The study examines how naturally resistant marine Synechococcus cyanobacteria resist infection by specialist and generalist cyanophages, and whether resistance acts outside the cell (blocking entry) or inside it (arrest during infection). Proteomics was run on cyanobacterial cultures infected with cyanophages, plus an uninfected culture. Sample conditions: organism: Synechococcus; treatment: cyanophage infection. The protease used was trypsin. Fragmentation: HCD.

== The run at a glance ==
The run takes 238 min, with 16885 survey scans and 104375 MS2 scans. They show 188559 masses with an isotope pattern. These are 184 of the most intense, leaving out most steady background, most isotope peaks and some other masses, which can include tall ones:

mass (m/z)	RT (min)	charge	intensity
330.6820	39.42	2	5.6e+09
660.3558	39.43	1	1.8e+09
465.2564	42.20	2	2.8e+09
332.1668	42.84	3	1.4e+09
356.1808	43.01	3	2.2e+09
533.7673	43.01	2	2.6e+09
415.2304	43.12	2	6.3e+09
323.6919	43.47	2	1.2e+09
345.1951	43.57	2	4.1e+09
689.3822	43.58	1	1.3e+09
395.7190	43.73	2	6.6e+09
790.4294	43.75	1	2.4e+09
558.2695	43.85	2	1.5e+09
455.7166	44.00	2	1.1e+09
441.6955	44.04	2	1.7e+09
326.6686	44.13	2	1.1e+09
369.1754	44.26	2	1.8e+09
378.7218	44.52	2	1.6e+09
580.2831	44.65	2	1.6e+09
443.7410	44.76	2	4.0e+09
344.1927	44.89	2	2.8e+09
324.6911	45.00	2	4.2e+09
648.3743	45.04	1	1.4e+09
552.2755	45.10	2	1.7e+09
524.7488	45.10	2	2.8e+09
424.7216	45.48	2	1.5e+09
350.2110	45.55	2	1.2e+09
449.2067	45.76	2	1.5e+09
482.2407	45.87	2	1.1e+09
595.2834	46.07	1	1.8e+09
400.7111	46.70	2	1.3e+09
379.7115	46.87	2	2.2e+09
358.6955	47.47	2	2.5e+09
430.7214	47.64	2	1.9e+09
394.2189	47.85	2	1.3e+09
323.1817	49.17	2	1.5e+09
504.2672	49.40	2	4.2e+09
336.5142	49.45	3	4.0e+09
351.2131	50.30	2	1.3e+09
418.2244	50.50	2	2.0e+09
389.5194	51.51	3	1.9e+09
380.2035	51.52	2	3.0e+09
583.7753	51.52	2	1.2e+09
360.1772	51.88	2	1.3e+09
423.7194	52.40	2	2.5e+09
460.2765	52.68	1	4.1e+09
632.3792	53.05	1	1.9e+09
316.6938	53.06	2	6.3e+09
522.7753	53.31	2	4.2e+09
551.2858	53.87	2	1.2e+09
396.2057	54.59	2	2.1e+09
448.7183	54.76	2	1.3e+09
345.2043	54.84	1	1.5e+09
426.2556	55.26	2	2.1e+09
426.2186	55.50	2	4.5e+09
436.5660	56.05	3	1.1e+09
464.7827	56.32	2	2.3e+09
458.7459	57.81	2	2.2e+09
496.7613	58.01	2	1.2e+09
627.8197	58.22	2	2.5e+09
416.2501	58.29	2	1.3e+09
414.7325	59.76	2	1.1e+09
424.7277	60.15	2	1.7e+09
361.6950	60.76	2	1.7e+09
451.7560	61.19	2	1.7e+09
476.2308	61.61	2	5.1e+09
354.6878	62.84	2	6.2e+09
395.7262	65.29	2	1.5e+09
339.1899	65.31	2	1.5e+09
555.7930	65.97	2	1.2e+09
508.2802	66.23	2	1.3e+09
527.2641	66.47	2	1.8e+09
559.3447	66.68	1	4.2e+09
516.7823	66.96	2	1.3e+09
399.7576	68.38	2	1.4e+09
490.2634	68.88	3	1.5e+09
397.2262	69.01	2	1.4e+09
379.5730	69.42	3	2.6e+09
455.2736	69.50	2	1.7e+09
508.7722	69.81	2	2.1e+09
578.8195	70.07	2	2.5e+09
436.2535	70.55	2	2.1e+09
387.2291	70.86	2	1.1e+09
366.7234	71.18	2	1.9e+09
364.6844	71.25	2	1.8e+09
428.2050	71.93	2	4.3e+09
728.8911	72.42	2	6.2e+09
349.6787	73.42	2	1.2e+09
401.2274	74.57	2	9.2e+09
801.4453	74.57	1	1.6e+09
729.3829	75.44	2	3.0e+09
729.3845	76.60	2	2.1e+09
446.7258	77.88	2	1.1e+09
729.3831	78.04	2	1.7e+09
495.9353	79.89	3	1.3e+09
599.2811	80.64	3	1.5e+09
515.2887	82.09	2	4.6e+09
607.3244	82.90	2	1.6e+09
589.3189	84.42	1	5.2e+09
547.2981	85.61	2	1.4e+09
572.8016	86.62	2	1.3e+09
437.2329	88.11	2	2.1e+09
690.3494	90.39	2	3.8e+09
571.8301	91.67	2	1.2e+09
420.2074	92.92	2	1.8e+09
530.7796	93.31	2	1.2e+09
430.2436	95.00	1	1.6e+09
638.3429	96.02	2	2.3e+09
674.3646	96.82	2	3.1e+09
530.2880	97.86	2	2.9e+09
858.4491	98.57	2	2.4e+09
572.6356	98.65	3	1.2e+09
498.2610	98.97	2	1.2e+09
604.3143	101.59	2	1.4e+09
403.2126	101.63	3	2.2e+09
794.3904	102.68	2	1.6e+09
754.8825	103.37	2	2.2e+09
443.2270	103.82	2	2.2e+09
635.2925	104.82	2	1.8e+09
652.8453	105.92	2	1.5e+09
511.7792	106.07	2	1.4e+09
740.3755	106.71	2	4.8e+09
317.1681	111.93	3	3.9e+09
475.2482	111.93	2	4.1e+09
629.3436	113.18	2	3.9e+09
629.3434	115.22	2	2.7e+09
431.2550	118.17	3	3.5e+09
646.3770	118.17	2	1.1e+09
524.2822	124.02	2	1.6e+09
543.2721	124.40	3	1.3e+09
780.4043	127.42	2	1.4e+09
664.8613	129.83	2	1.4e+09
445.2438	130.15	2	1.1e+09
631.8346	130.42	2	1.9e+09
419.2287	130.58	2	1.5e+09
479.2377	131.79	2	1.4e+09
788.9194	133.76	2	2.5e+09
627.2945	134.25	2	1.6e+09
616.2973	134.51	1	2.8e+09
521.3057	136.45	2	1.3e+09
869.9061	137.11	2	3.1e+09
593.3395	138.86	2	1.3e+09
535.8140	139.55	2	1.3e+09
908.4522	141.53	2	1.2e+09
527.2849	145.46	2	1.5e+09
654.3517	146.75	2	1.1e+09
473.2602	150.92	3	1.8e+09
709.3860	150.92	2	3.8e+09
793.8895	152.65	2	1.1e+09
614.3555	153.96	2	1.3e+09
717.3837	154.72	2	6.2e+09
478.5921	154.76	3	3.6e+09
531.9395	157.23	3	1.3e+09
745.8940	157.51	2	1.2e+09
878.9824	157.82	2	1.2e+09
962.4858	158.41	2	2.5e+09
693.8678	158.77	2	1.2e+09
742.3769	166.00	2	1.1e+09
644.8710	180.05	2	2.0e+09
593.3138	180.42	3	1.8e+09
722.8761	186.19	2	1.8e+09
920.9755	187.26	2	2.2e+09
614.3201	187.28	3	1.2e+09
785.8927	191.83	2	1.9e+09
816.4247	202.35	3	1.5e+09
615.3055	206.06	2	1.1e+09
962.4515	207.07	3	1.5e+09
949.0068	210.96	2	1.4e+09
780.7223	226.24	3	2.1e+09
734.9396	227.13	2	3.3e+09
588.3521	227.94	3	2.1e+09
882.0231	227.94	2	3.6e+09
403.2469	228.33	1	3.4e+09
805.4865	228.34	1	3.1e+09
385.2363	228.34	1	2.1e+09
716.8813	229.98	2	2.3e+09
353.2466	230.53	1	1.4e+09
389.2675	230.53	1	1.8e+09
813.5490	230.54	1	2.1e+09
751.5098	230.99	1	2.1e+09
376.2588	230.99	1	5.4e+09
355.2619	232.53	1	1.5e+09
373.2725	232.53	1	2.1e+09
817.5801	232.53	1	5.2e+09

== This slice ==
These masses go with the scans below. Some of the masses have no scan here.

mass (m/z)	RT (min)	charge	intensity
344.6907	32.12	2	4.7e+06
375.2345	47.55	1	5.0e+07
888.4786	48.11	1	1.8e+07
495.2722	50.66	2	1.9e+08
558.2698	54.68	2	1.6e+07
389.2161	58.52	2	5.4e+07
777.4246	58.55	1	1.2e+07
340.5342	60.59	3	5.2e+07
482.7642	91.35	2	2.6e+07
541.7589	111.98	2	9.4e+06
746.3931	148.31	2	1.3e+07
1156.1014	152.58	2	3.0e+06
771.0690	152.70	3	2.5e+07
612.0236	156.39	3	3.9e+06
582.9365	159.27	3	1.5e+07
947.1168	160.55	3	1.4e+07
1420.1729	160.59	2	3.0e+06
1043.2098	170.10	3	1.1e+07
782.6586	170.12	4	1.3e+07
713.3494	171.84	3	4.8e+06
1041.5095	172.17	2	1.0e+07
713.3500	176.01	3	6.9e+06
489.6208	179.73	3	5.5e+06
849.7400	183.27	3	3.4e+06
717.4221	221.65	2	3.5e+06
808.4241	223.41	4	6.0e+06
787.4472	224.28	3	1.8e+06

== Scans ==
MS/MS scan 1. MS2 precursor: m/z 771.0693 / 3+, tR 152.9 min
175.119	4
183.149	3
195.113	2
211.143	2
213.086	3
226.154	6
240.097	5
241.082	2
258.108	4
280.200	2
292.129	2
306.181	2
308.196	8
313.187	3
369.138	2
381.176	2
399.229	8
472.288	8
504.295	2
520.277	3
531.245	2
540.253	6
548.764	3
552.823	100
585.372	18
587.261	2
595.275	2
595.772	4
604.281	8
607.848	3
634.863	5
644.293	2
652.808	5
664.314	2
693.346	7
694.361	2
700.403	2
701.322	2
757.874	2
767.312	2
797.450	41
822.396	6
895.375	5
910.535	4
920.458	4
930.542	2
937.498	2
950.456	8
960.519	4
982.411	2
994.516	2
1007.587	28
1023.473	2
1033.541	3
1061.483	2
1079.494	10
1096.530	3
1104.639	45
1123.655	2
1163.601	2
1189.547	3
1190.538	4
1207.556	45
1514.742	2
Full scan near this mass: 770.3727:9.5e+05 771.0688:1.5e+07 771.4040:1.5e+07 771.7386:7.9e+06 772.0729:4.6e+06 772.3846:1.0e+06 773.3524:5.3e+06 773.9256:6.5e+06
Annotated peaks:
175.119  y1
472.288  y4
585.372  y5
700.403  y6
797.450  y7
399.229  y7++
910.535  y8
1007.587  y9
504.295  y9++
1104.639  y10
552.823  y10++
226.154  b2
313.187  b3
822.396  b8
950.456  b9
1079.494  b10
540.253  b10++
1207.556  b11
604.281  b11++
652.808  b12++
1514.742  b14
757.874  b14++
920.458  b17++
607.848  y11-H2O++
1061.483  b10-H2O
531.245  b10-H2O++
1189.547  b11-H2O
1190.538  b11-NH3
595.275  b11-H2O++
595.772  b11-NH3++
644.293  b12-NH3++
183.149  internal PL-CO
195.113  internal PP
211.143  internal PL
213.086  internal PD
240.097  internal EQ-H2O
258.108  internal EQ
308.196  internal PPL
381.176  internal PPGE
520.277  internal PPLPD
Suggested sequence: KPSPPGEEQEQPPLPDLPSLR, 0.99

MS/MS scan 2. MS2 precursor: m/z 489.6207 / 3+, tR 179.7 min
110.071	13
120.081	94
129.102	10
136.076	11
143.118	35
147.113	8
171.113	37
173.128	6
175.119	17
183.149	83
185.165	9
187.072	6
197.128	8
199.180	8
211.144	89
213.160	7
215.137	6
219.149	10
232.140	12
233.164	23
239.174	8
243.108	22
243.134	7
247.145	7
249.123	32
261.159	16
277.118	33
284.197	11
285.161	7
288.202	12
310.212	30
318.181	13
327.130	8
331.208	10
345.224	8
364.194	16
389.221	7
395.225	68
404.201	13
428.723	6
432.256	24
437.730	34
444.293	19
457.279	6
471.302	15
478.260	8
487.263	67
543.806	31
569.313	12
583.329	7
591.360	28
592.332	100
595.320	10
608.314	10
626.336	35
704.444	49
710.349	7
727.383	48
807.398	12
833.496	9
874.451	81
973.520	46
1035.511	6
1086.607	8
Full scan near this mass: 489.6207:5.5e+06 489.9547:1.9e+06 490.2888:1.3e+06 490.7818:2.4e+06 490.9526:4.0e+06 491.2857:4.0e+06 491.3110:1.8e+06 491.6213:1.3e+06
Annotated peaks:
175.119  y1
232.140  y2
345.224  y3
432.256  y4
569.313  y5
285.161  y5++
626.336  y6
727.383  y7
364.194  y7++
874.451  y8
437.730  y8++
973.520  y9
487.263  y9++
1086.607  y10
543.806  y10++
592.332  y11++
395.225  y11+++
171.113  b2
284.197  b3
428.723  y8-H2O++
478.260  y9-H2O++
583.329  y11-H2O++
143.118  a2
183.149  internal LP-CO
185.165  internal LV-CO
211.144  internal LP
213.160  internal LV
219.149  internal VF-CO
247.145  internal VF
249.123  internal FT
310.212  internal PLV
457.279  internal PLVF
110.071  imm H
120.081  imm F
Suggested sequence: LGLPLVFTGHSLGR, 0.99

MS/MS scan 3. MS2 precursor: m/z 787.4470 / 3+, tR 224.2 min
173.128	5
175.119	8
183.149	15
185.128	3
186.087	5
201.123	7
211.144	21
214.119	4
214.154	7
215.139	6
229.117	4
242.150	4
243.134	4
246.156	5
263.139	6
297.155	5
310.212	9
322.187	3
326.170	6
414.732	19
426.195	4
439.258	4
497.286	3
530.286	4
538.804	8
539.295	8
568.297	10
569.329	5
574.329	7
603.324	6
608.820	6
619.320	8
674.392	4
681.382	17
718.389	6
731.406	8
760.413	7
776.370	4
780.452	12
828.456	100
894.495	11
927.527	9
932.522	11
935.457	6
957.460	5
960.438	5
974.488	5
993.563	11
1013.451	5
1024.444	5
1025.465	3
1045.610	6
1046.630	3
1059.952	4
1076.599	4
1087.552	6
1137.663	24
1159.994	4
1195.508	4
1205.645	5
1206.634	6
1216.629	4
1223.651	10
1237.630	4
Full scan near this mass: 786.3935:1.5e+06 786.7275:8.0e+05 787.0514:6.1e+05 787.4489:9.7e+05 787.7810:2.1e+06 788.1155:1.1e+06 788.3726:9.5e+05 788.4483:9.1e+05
Annotated peaks:
175.119  y1
246.156  y2
731.406  y7
828.456  y8
414.732  y8++
927.527  y9
1137.663  y11
569.329  y11++
211.144  b2
326.170  b3
439.258  b4
568.297  b5
681.382  b6
780.452  b7
894.495  b8
993.563  b9
1223.651  b11
1076.599  b10-H2O
1205.645  b11-H2O
1206.634  b11-NH3
183.149  a2
173.128  internal VT-CO
201.123  internal VT
214.119  internal VN
215.139  internal IE-CO
229.117  internal LD
243.134  internal IE
310.212  internal PLV
Suggested sequence: PLDIEIVNVTEPLVPGSIVEAR, 0.90

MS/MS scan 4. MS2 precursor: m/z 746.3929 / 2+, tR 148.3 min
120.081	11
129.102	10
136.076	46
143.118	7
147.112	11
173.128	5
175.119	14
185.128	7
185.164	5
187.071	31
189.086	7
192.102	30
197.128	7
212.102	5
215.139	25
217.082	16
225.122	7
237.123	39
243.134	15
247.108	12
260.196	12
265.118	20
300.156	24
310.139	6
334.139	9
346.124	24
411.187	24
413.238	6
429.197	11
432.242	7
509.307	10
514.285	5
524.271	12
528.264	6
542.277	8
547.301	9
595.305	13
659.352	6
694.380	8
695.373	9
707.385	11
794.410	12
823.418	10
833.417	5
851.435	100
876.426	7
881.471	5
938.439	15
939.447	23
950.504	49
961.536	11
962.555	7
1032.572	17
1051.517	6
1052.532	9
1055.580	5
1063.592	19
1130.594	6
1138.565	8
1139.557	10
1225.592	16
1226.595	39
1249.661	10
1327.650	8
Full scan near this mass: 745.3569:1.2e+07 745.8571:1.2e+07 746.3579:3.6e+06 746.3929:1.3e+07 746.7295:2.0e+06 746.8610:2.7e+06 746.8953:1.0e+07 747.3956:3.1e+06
Annotated peaks:
175.119  y1
707.385  y5
794.410  y6
851.435  y7
950.504  y8
1063.592  y9
1249.661  y11
243.134  b2
300.156  b3
429.197  b4
542.277  b5
833.417  y7-H2O
225.122  b2-H2O
411.187  b4-H2O
524.271  b5-H2O
215.139  a2
514.285  a5
187.071  internal GE
413.238  internal LGEL
136.076  imm Y
Suggested sequence: ELGELVGSYQQLR, 0.99
Likely also present: YTSSLDEVYGDLK, 2+, precursor 745.36. Ions: y1 147.112, y2 260.196, b2 265.118, y4 432.242, y5 595.305, y6 694.380, y7 823.418, y10 1138.565, y11 1225.592

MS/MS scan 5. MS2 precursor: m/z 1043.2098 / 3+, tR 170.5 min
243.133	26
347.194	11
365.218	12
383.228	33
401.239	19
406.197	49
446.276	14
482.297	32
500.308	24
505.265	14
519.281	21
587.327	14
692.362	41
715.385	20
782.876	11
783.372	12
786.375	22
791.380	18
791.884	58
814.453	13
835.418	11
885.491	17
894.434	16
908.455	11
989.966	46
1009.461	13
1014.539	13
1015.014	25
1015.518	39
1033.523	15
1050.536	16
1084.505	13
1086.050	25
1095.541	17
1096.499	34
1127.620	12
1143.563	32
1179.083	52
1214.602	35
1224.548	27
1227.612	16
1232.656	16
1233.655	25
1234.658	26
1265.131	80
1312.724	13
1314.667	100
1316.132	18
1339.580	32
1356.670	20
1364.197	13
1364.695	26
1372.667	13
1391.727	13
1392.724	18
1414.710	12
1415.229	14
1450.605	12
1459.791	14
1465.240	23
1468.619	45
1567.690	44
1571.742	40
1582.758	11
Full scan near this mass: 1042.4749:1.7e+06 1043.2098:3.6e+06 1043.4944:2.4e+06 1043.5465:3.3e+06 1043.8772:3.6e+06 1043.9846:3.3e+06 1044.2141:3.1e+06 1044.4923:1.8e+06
Annotated peaks:
587.327  y5
715.385  y6
814.453  y7
885.491  y8
1014.539  y9
1127.620  y10
908.455  y16++
1015.014  y18++
1050.536  y19++
1086.050  y20++
1143.563  y21++
1179.083  y22++
1214.602  y23++
1265.131  y24++
1314.667  y25++
1364.197  y26++
1414.710  y27++
1465.240  y28++
401.239  b4
500.308  b5
1312.724  b14
1459.791  b15
383.228  b4-H2O
482.297  b5-H2O
243.133  internal LE
1015.518  y18++ M+1
1364.695  y26++ M+1
Suggested sequence: VVTTVVTAADAAGRFPSQNDLEAVQGNIQR, 0.99

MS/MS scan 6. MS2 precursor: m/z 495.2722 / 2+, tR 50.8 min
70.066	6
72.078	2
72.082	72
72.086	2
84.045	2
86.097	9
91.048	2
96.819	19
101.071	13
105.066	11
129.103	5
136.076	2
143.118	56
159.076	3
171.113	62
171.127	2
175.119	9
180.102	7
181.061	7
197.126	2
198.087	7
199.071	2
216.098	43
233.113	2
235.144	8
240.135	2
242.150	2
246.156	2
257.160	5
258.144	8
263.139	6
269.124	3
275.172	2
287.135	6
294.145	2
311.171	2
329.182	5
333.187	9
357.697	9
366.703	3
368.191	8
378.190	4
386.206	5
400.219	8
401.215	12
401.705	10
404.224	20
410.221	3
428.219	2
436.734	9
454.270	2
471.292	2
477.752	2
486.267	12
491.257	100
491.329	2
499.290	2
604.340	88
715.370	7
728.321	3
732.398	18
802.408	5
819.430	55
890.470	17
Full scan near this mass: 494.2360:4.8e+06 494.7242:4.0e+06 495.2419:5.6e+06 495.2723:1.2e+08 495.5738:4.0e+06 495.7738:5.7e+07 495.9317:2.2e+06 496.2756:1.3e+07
Annotated peaks:
175.119  y1
246.156  y2
333.187  y3
404.224  y4
491.257  y5
604.340  y6
732.398  y7
366.703  y7++
819.430  y8
410.221  y8++
890.470  y9
171.113  b2
258.144  b3
386.206  b4
499.290  b5
715.370  y7-NH3
357.697  y7-H2O++
802.408  y8-NH3
401.215  y8-H2O++
401.705  y8-NH3++
436.734  y9-H2O++
240.135  b3-H2O
368.191  b4-H2O
143.118  a2
471.292  a5
486.267  parent-H2O++
159.076  internal AS
198.087  internal SQ-H2O
216.098  internal SQ
242.150  internal QL
269.124  internal ASQ-H2O
287.135  internal ASQ
311.171  internal SQL-H2O
329.182  internal SQL
400.219  internal ASQL
72.082  imm V
84.045  imm Q-NH3
86.097  imm L/I
101.071  imm Q
Suggested sequence: VASQLSASAR, 0.99

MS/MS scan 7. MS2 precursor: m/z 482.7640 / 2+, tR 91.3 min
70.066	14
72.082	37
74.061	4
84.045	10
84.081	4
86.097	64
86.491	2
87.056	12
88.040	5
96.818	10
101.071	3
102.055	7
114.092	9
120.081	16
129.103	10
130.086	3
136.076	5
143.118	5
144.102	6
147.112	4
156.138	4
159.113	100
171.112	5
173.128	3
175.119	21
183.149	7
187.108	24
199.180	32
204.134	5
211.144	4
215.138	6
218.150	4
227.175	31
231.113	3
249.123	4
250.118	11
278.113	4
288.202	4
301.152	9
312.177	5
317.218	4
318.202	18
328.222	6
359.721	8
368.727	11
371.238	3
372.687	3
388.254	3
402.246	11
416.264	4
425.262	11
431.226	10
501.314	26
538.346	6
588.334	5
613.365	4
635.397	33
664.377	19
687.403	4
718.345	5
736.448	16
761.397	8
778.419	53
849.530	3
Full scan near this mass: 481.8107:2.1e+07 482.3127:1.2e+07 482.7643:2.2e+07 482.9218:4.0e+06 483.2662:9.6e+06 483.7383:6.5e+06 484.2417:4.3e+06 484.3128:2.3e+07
Annotated peaks:
175.119  y1
288.202  y2
402.246  y3
501.314  y4
664.377  y5
778.419  y6
187.108  b2
301.152  b3
761.397  y6-NH3
159.113  a2
250.118  internal NY-CO
278.113  internal NY
72.082  imm V
86.097  imm L/I
87.056  imm N
136.076  imm Y
Suggested sequence: SVNYVNLR, 0.99

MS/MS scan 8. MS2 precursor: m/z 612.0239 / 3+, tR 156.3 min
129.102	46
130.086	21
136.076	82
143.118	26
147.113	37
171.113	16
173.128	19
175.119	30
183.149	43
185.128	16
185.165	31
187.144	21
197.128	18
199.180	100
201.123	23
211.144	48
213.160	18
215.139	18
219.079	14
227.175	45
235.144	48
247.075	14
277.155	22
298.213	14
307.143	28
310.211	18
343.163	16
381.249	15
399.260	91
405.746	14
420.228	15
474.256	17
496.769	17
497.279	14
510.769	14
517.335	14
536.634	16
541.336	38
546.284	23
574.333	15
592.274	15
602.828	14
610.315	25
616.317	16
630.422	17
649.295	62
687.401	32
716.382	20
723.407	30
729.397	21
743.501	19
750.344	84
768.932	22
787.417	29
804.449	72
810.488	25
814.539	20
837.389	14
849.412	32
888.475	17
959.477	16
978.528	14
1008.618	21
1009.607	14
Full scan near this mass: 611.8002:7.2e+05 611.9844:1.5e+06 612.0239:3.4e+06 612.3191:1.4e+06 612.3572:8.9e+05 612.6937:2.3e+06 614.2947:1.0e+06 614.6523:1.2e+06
Annotated peaks:
147.113  y1
517.335  y5
630.422  y6
743.501  y7
814.539  y8
1008.618  y10
687.401  y13++
768.932  y14++
804.449  y15++
536.634  y15+++
574.333  y16+++
227.175  b2
298.213  b3
510.769  b9++
546.284  b10++
602.828  b11++
129.102  y1-H2O
130.086  y1-NH3
399.260  y8-NH3++
729.397  b14-H2O++
199.180  a2
136.076  imm Y
Suggested sequence: LIAYHEVGHALIGTLVK, 0.99

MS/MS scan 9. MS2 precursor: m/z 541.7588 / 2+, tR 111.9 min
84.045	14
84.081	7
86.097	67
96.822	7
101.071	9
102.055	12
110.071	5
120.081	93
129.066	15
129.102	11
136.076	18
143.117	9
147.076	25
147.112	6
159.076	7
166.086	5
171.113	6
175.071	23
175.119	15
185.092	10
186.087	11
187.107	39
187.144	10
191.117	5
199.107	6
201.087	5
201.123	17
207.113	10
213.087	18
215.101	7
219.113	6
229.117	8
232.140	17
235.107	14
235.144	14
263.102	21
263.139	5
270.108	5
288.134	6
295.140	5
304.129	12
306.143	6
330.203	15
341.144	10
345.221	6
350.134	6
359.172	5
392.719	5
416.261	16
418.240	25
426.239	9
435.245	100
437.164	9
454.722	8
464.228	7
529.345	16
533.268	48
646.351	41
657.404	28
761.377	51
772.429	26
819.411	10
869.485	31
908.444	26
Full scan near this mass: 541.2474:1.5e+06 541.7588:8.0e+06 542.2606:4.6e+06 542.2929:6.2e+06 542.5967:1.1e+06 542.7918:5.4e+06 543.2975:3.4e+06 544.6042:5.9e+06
Annotated peaks:
175.119  y1
232.140  y2
418.240  y4
533.268  y5
646.351  y6
761.377  y7
908.444  y8
454.722  y8++
175.071  b2
437.164  b4
304.129  b3-H2O
147.076  a2
187.107  internal SV
201.123  internal DL-CO
207.113  internal SF-CO
229.117  internal DL
235.107  internal SF
263.102  internal FD
350.134  internal SFD
86.097  imm L/I
120.081  imm F
Suggested sequence: SSFDLDSVGR, 0.99
Likely also present: DVPDGALAIGR, 2+, precursor 542.29. Ions: b2 215.101, y3 345.221, y4 416.261, y5 529.345, y7 657.404, y8 772.429, y9 869.485

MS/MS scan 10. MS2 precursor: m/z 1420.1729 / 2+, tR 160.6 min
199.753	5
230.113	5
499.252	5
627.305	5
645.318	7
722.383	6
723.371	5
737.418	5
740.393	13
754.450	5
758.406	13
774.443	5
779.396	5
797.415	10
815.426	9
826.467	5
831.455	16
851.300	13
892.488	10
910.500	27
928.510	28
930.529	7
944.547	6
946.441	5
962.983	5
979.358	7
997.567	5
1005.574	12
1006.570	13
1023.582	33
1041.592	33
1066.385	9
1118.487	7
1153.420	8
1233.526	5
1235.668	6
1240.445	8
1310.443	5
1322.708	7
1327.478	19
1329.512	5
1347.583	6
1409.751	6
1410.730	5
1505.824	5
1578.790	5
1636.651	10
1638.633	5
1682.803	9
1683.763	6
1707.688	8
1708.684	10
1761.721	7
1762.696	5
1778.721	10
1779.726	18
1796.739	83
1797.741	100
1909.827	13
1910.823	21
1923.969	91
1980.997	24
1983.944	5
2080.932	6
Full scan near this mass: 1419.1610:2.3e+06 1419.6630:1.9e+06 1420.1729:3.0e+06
Annotated peaks:
851.300  y9
979.358  y10
1066.385  y11
1153.420  y12
1240.445  y13
1327.478  y14
1796.739  y19
1909.827  y20
645.318  b6
758.406  b7
815.426  b8
928.510  b9
1041.592  b10
1310.443  y14-NH3
1778.721  y19-H2O
1779.726  y19-NH3
499.252  b5-H2O
627.305  b6-H2O
740.393  b7-H2O
797.415  b8-H2O
910.500  b9-H2O
1023.582  b10-H2O
230.113  internal QT
1797.741  y19 M+1
1910.823  y20 M+1
Suggested sequence: STVQTQLGLLPATTVSSSSQGDDNSSDAA with an M+2 precursor, 0.90

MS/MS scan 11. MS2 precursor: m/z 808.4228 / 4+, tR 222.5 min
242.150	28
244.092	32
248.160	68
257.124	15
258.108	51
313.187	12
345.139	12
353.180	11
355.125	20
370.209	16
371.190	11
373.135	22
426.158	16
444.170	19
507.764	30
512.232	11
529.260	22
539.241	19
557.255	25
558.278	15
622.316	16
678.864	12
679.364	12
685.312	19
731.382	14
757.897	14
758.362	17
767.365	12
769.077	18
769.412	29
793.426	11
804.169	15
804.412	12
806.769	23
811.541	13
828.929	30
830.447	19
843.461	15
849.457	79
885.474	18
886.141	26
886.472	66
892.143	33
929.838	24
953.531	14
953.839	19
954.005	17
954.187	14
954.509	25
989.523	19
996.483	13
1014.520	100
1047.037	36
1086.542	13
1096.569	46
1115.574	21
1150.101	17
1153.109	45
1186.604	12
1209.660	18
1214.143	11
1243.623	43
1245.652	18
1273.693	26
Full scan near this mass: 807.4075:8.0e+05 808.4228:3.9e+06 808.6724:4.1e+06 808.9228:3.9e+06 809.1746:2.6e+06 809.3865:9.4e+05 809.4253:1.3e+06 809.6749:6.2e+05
Annotated peaks:
248.160  y2
1014.520  y9
507.764  y9++
1115.574  y10
1186.604  y11
1243.623  y12
622.316  y12++
678.864  y13++
757.897  y15++
828.929  y17++
885.474  y18++
954.005  y19++
989.523  y20++
1047.037  y21++
1096.569  y22++
1153.109  y23++
769.077  y23+++
1209.660  y24++
806.769  y24+++
830.447  y25+++
1273.693  y26++
849.457  y26+++
892.143  y27+++
929.838  y28+++
244.092  b3
373.135  b4
444.170  b5
557.255  b6
685.312  b7
355.125  b4-H2O
426.158  b5-H2O
539.241  b6-H2O
345.139  a4
529.260  a6
804.169  parent-NH3++++
242.150  internal LQ
257.124  internal QGA
258.108  internal GEA
313.187  internal ALQ
370.209  internal ALQG
371.190  internal GEAL
679.364  y13++ M+1
769.412  y23+++ M+1
954.509  y19++ M+1
Suggested sequence: GEGEALQGAILVDAHLAASAIGATPTARPEDTK, 0.99

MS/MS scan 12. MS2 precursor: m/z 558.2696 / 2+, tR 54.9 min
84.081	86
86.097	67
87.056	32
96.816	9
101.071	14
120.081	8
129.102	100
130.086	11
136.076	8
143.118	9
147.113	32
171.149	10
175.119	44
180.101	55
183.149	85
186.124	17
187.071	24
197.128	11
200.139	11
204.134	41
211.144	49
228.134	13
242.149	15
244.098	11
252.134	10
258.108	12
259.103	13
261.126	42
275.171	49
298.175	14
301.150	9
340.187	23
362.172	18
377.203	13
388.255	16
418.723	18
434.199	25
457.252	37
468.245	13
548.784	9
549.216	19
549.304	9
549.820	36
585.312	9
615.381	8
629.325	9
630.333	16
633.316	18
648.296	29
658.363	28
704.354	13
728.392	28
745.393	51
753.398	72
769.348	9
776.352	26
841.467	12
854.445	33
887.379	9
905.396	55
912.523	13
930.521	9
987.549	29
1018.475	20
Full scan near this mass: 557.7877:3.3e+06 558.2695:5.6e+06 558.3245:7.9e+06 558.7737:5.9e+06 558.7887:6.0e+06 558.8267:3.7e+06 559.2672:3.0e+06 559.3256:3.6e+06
Annotated peaks:
175.119  y1
434.199  y4
648.296  y6
776.352  y7
905.396  y8
1018.475  y9
211.144  b2
340.187  b3
468.245  b4
887.379  y8-H2O
549.304  b5-H2O
183.149  a2
86.097  imm L/I
101.071  imm Q
Suggested sequence: PLEQVDSGDR, 0.99

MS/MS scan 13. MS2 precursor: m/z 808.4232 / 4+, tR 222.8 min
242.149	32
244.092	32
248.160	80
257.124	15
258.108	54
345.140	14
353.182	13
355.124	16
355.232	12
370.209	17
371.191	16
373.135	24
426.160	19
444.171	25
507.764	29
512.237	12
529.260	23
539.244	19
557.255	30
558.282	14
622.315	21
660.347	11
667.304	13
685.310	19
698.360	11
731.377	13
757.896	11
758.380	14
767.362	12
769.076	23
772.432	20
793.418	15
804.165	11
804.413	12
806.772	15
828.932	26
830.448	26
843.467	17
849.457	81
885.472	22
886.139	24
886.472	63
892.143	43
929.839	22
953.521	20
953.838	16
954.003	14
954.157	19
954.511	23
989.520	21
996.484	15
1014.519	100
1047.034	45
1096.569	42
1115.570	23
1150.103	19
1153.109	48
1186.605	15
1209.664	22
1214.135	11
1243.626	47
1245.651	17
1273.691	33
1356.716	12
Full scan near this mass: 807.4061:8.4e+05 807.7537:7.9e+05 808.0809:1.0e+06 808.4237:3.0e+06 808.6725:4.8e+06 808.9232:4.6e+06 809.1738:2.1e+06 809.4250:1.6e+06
Same precursor as scan 11 and at about the same time. Shared peaks include scan 11's y23+++, y24++, y24+++, y25+++, y26++, y26+++, y27+++ and y28+++.
Annotated peaks:
248.160  y2
1014.519  y9
507.764  y9++
1115.570  y10
558.282  y10++
1186.605  y11
1243.626  y12
622.315  y12++
1356.716  y13
757.896  y15++
793.418  y16++
828.932  y17++
885.472  y18++
954.003  y19++
989.520  y20++
1047.034  y21++
698.360  y21+++
1096.569  y22++
1153.109  y23++
769.076  y23+++
1209.664  y24++
806.772  y24+++
830.448  y25+++
1273.691  y26++
849.457  y26+++
892.143  y27+++
929.839  y28+++
953.521  y29+++
244.092  b3
373.135  b4
444.171  b5
557.255  b6
685.310  b7
731.377  b15++
355.124  b4-H2O
426.160  b5-H2O
539.244  b6-H2O
667.304  b7-H2O
345.140  a4
529.260  a6
804.165  parent-NH3++++
242.149  internal LQ
257.124  internal QGA
258.108  internal GEA
355.232  internal GAIL
370.209  internal ALQG
371.191  internal GEAL
804.413  parent-NH3++++ M+1
954.511  y19++ M+1
Suggested sequence: GEGEALQGAILVDAHLAASAIGATPTARPEDTK, 0.99

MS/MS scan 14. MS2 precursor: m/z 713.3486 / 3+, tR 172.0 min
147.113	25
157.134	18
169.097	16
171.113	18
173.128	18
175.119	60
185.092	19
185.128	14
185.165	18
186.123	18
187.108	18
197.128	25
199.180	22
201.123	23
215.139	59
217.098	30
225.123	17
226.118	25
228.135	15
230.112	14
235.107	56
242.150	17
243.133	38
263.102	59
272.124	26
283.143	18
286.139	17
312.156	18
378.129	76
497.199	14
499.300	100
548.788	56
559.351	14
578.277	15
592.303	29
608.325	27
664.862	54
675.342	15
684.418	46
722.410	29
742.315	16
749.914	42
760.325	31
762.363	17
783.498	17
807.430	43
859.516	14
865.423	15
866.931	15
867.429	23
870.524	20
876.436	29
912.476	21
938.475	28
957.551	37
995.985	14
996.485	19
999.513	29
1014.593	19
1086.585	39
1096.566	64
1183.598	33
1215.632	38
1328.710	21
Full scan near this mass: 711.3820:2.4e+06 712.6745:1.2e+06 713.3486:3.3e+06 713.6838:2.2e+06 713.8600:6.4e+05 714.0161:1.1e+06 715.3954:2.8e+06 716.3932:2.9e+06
Annotated peaks:
175.119  y1
499.300  y4
684.418  y5
783.498  y6
870.524  y7
957.551  y8
1086.585  y9
1215.632  y10
608.325  y10++
1328.710  y11
664.862  y11++
749.914  y13++
807.430  y14++
938.475  y16++
995.985  y17++
263.102  b2
378.129  b3
235.107  a2
169.097  internal SV-H2O
171.113  internal GL
187.108  internal SV
197.128  internal PV
215.139  internal LE-CO
225.123  internal LE-H2O
228.135  internal VQ
243.133  internal LE
286.139  internal DGL
996.485  y17++ M+1
Suggested sequence: FDDFDGLLEESSVK[Carbamidomethyl]PVQR, 0.90

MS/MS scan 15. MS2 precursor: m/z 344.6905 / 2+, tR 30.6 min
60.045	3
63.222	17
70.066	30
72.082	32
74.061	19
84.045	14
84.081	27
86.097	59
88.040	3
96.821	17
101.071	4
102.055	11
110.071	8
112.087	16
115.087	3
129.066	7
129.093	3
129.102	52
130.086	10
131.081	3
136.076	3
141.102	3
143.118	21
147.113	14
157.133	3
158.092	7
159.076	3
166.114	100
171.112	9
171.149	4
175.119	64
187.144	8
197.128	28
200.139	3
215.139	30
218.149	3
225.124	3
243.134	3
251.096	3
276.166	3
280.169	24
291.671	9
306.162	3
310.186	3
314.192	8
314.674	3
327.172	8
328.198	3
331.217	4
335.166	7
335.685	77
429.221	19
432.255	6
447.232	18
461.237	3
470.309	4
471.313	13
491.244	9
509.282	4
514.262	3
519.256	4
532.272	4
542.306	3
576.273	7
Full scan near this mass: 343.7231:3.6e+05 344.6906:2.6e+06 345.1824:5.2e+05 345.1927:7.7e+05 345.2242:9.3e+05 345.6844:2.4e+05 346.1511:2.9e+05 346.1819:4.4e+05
Annotated peaks: -
Suggested sequence: unknown

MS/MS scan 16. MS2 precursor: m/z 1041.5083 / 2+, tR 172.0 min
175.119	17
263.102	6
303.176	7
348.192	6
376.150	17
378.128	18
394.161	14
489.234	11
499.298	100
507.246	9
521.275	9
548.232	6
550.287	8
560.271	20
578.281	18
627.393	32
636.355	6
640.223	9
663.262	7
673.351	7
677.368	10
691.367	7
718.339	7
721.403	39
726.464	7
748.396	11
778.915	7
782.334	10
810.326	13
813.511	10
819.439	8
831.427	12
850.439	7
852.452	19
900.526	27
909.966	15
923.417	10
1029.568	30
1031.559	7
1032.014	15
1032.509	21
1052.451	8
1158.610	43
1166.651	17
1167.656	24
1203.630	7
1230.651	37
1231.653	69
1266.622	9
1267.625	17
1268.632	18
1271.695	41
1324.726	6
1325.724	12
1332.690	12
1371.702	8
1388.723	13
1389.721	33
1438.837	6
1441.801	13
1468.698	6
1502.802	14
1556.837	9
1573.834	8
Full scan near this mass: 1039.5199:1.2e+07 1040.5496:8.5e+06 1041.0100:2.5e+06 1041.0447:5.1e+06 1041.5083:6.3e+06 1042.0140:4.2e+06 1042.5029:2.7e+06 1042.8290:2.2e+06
Annotated peaks:
175.119  y1
303.176  y2
499.298  y4
627.393  y5
726.464  y6
900.526  y8
1029.568  y9
1158.610  y10
1271.695  y11
636.355  y11++
1441.801  y13
721.403  y13++
1556.837  y14
778.915  y14++
852.452  y15++
909.966  y16++
263.102  b2
378.128  b3
640.223  b5
810.326  b7
923.417  b8
1052.451  b9
782.334  a7
1032.014  parent-H2O++
1032.509  parent-NH3++
Suggested sequence: FDDFDGLLEESSVKPVQR with an M+1 precursor, 0.99

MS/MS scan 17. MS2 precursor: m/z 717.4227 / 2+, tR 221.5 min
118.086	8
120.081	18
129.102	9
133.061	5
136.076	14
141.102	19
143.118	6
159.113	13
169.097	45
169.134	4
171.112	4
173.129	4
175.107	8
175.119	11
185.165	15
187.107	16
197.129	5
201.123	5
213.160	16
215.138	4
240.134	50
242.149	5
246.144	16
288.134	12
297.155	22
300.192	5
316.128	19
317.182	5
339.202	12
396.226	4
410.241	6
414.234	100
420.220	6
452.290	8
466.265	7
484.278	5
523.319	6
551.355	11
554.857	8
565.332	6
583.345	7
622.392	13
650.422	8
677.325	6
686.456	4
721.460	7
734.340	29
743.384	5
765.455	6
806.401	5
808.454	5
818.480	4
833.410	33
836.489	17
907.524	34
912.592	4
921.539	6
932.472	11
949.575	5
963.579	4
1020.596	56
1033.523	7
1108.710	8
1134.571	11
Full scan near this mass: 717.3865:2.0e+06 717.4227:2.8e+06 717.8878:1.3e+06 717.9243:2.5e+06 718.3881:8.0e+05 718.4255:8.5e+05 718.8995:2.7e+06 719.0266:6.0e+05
Annotated peaks:
118.086  y1
175.107  y2
246.144  y3
317.182  y4
414.234  y5
169.097  b2
410.241  b4
523.319  b5
622.392  b6
721.460  b7
836.489  b8
907.524  b9
818.480  b8-H2O
141.102  a2
185.165  internal LV-CO
213.160  internal LV
240.134  internal PAA
242.149  internal LQ
297.155  internal PAAG
339.202  internal PLQ
452.290  internal PLQL
551.355  internal PLQLV
650.422  internal PLQLVV
Suggested sequence: APLQLVVDAIPAAGV, 0.99

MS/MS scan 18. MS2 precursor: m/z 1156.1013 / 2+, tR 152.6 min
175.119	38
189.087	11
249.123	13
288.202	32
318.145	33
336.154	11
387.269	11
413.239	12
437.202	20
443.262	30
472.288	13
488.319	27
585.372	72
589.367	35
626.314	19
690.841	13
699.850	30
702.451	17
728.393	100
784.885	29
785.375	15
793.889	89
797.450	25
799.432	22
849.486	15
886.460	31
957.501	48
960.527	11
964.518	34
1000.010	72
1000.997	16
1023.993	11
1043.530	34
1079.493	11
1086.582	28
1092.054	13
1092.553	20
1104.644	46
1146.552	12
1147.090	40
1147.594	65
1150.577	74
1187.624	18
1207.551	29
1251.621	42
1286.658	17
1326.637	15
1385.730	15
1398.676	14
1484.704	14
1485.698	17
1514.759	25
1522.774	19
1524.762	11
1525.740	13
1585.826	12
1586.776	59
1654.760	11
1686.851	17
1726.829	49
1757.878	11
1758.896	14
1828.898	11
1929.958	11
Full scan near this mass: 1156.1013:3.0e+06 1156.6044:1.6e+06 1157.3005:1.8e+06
The same neutral mass as scan 1, in a different charge state and at about the same time. Shared peaks include that scan's b10, b11, b14, y1, y4, y5, y7 and y10.
Annotated peaks:
175.119  y1
288.202  y2
472.288  y4
585.372  y5
797.450  y7
1104.644  y10
1000.010  y18++
1043.530  y19++
1092.054  y20++
1079.493  b10
1207.551  b11
1514.759  b14
1726.829  b16
1147.090  parent-H2O++
1147.594  parent-NH3++
1092.553  y20++ M+1
Suggested sequence: KPSPPGEEQEQPPLPDLPSLR, 0.99

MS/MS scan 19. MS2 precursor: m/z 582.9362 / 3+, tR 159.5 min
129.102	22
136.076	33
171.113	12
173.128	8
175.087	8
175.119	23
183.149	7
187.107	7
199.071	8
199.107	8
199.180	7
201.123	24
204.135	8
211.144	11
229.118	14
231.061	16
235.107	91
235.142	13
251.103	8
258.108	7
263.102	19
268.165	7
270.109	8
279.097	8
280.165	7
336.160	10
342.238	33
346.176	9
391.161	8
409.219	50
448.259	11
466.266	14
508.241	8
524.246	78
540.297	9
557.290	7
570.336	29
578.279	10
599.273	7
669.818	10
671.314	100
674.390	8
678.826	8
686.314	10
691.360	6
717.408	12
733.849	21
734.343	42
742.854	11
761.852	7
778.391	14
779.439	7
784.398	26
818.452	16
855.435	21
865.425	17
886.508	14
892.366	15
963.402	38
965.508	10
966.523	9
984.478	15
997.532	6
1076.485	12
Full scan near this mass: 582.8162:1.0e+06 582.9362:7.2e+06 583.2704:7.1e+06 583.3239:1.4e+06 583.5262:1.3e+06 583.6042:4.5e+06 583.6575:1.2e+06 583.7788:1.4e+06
Annotated peaks:
175.119  y1
409.219  y3
524.246  y4
671.314  y5
336.160  y5++
784.398  y6
855.435  y7
984.478  y8
678.826  y11++
742.854  y12++
263.102  b2
391.161  b3
892.366  b7
963.402  b8
1076.485  b9
669.818  y11-H2O++
733.849  y12-H2O++
734.343  y12-NH3++
235.107  a2
258.108  internal QE
136.076  imm Y
Suggested sequence: DFQEDKEALFDAYR, 0.99

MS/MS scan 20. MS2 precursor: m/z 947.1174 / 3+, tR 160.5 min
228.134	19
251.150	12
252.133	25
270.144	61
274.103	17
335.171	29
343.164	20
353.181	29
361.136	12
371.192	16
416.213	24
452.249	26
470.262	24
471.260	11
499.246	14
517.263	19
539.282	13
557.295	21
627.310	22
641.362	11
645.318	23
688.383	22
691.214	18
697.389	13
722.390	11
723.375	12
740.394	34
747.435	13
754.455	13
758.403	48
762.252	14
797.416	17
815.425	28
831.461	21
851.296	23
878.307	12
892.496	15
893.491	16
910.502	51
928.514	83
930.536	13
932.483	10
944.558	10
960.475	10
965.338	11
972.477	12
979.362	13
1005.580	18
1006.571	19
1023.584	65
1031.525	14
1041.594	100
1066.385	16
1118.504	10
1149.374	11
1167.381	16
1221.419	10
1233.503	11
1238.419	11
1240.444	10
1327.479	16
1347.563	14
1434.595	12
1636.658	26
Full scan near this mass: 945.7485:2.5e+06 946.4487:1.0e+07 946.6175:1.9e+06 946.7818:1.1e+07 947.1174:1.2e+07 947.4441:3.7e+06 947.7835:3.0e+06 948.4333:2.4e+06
Annotated peaks:
851.296  y9
979.362  y10
1066.385  y11
1240.444  y13
1327.479  y14
416.213  b4
517.263  b5
645.318  b6
758.403  b7
815.425  b8
928.514  b9
1041.594  b10
270.144  b3-H2O
499.246  b5-H2O
627.310  b6-H2O
740.394  b7-H2O
797.416  b8-H2O
910.502  b9-H2O
1023.584  b10-H2O
228.134  internal VQ
274.103  internal SDA
361.136  internal SSDA
371.192  internal PATT
470.262  internal PATTV
557.295  internal PATTVS
Suggested sequence: STVQTQLGLLPATTVSSSSQGDDNSSDAA with an M+2 precursor, 0.90

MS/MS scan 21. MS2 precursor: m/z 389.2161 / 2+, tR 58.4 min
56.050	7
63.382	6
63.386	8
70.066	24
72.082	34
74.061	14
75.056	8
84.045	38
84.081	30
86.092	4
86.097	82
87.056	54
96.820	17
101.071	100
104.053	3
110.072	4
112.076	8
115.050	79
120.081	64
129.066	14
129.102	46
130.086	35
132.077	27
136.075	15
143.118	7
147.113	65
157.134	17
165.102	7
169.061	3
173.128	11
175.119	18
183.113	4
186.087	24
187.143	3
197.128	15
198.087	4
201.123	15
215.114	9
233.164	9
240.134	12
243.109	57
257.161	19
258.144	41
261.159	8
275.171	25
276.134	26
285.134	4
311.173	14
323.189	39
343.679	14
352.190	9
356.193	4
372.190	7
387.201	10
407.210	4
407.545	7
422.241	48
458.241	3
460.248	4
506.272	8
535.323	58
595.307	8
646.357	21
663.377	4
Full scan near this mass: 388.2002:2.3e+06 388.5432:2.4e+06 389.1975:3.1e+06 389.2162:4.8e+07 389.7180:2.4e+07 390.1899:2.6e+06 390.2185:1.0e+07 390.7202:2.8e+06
Annotated peaks:
147.113  y1
275.171  y2
422.241  y3
535.323  y4
663.377  y5
115.050  b2
243.109  b3
356.193  b4
129.102  y1-H2O
130.086  y1-NH3
257.161  y2-H2O
258.144  y2-NH3
646.357  y5-NH3
352.190  y6-NH3++
87.056  a2
215.114  a3
186.087  internal GQ
233.164  internal LF-CO
261.159  internal LF
276.134  internal FQ
84.045  imm Q-NH3
84.081  imm K-NH3
86.097  imm L/I
101.071  imm Q
120.081  imm F
Suggested sequence: GGQLFQK, 0.98

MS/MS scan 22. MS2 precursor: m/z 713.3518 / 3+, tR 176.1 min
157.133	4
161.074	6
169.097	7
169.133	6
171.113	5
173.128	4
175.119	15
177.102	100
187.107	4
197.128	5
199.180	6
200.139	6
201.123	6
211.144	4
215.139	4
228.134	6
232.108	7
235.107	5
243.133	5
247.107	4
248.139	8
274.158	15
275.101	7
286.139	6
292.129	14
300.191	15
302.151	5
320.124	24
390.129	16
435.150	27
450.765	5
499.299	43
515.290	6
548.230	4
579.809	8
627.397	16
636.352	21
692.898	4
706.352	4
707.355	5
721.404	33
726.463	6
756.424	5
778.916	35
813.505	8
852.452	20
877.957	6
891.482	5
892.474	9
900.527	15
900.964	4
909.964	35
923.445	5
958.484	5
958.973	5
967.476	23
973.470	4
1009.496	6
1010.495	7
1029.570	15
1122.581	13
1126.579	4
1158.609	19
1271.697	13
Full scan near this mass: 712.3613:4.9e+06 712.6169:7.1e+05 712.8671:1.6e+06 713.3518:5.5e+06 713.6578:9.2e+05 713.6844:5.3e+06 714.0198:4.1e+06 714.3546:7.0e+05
Annotated peaks:
175.119  y1
499.299  y4
627.397  y5
726.463  y6
900.527  y8
450.765  y8++
1029.570  y9
515.290  y9++
1158.609  y10
579.809  y10++
1271.697  y11
636.352  y11++
692.898  y12++
721.404  y13++
778.916  y14++
852.452  y15++
909.964  y16++
967.476  y17++
320.124  b2
435.150  b3
900.964  y16-H2O++
958.973  y17-NH3++
973.470  b17-H2O++
177.102  a1
292.129  a2
707.355  parent-H2O+++
169.097  internal SV-H2O
169.133  internal PV-CO
171.113  internal GL
187.107  internal SV
197.128  internal PV
200.139  internal VQ-CO
215.139  internal LE-CO
228.134  internal VQ
243.133  internal LE
286.139  internal DGL
Suggested sequence: [Carbamidomethyl]-FDDFDGLLEESSVKPVQR, 0.80 or other, 0.20

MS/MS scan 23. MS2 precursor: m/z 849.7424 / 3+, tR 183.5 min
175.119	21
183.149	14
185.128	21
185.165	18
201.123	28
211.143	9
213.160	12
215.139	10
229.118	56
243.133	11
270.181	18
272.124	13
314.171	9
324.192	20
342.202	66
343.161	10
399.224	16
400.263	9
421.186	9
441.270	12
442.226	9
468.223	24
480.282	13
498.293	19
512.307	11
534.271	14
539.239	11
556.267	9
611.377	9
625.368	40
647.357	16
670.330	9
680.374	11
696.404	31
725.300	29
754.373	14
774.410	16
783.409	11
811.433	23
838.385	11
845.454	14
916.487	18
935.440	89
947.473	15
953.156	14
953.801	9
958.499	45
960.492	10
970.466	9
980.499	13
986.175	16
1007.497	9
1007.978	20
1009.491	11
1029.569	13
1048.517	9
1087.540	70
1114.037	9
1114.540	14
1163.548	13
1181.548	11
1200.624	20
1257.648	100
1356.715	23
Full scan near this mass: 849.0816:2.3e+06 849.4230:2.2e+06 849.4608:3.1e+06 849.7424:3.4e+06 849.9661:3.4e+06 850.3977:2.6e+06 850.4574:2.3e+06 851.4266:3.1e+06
Annotated peaks:
175.119  y1
539.239  y4
725.300  y6
838.385  y7
935.440  y8
468.223  y8++
1048.517  y9
1163.548  y10
243.133  b2
314.171  b3
670.330  b6
215.139  a2
Suggested sequence: IEALQN[Deamidated]QAGASGELDLPIGEGC[Carbamidomethyl]FR with an M+1 precursor, 0.70 or IEALQ[Deamidated]NQAGASGELDLPIGEGC[Carbamidomethyl]FR with an M+1 precursor, 0.15 or other, 0.15

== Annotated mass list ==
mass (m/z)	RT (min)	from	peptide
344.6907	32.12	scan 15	unassigned
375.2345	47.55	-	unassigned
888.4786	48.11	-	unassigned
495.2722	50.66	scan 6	VASQLSASAR
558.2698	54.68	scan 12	PLEQVDSGDR
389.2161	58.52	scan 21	GGQLFQK
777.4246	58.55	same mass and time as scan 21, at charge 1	GGQLFQK
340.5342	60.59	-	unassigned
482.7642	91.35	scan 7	SVNYVNLR
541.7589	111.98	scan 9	SSFDLDSVGR
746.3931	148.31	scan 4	ELGELVGSYQQLR
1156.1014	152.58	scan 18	KPSPPGEEQEQPPLPDLPSLR
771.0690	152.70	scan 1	KPSPPGEEQEQPPLPDLPSLR
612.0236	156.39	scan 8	LIAYHEVGHALIGTLVK
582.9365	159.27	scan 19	DFQEDKEALFDAYR
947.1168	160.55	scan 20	STVQTQLGLLPATTVSSSSQGDDNSSDAA with an M+2 precursor
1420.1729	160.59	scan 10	STVQTQLGLLPATTVSSSSQGDDNSSDAA with an M+2 precursor
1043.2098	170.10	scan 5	VVTTVVTAADAAGRFPSQNDLEAVQGNIQR
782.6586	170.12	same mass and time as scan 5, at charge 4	VVTTVVTAADAAGRFPSQNDLEAVQGNIQR
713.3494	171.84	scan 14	FDDFDGLLEESSVK[Carbamidomethyl]PVQR
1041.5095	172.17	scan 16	FDDFDGLLEESSVKPVQR with an M+1 precursor
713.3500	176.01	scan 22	[Carbamidomethyl]-FDDFDGLLEESSVKPVQR (uncertain)
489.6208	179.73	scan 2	LGLPLVFTGHSLGR
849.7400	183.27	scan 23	IEALQN[Deamidated]QAGASGELDLPIGEGC[Carbamidomethyl]FR with an M+1 precursor (uncertain)
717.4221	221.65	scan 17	APLQLVVDAIPAAGV
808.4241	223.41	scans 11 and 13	GEGEALQGAILVDAHLAASAIGATPTARPEDTK
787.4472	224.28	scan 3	PLDIEIVNVTEPLVPGSIVEAR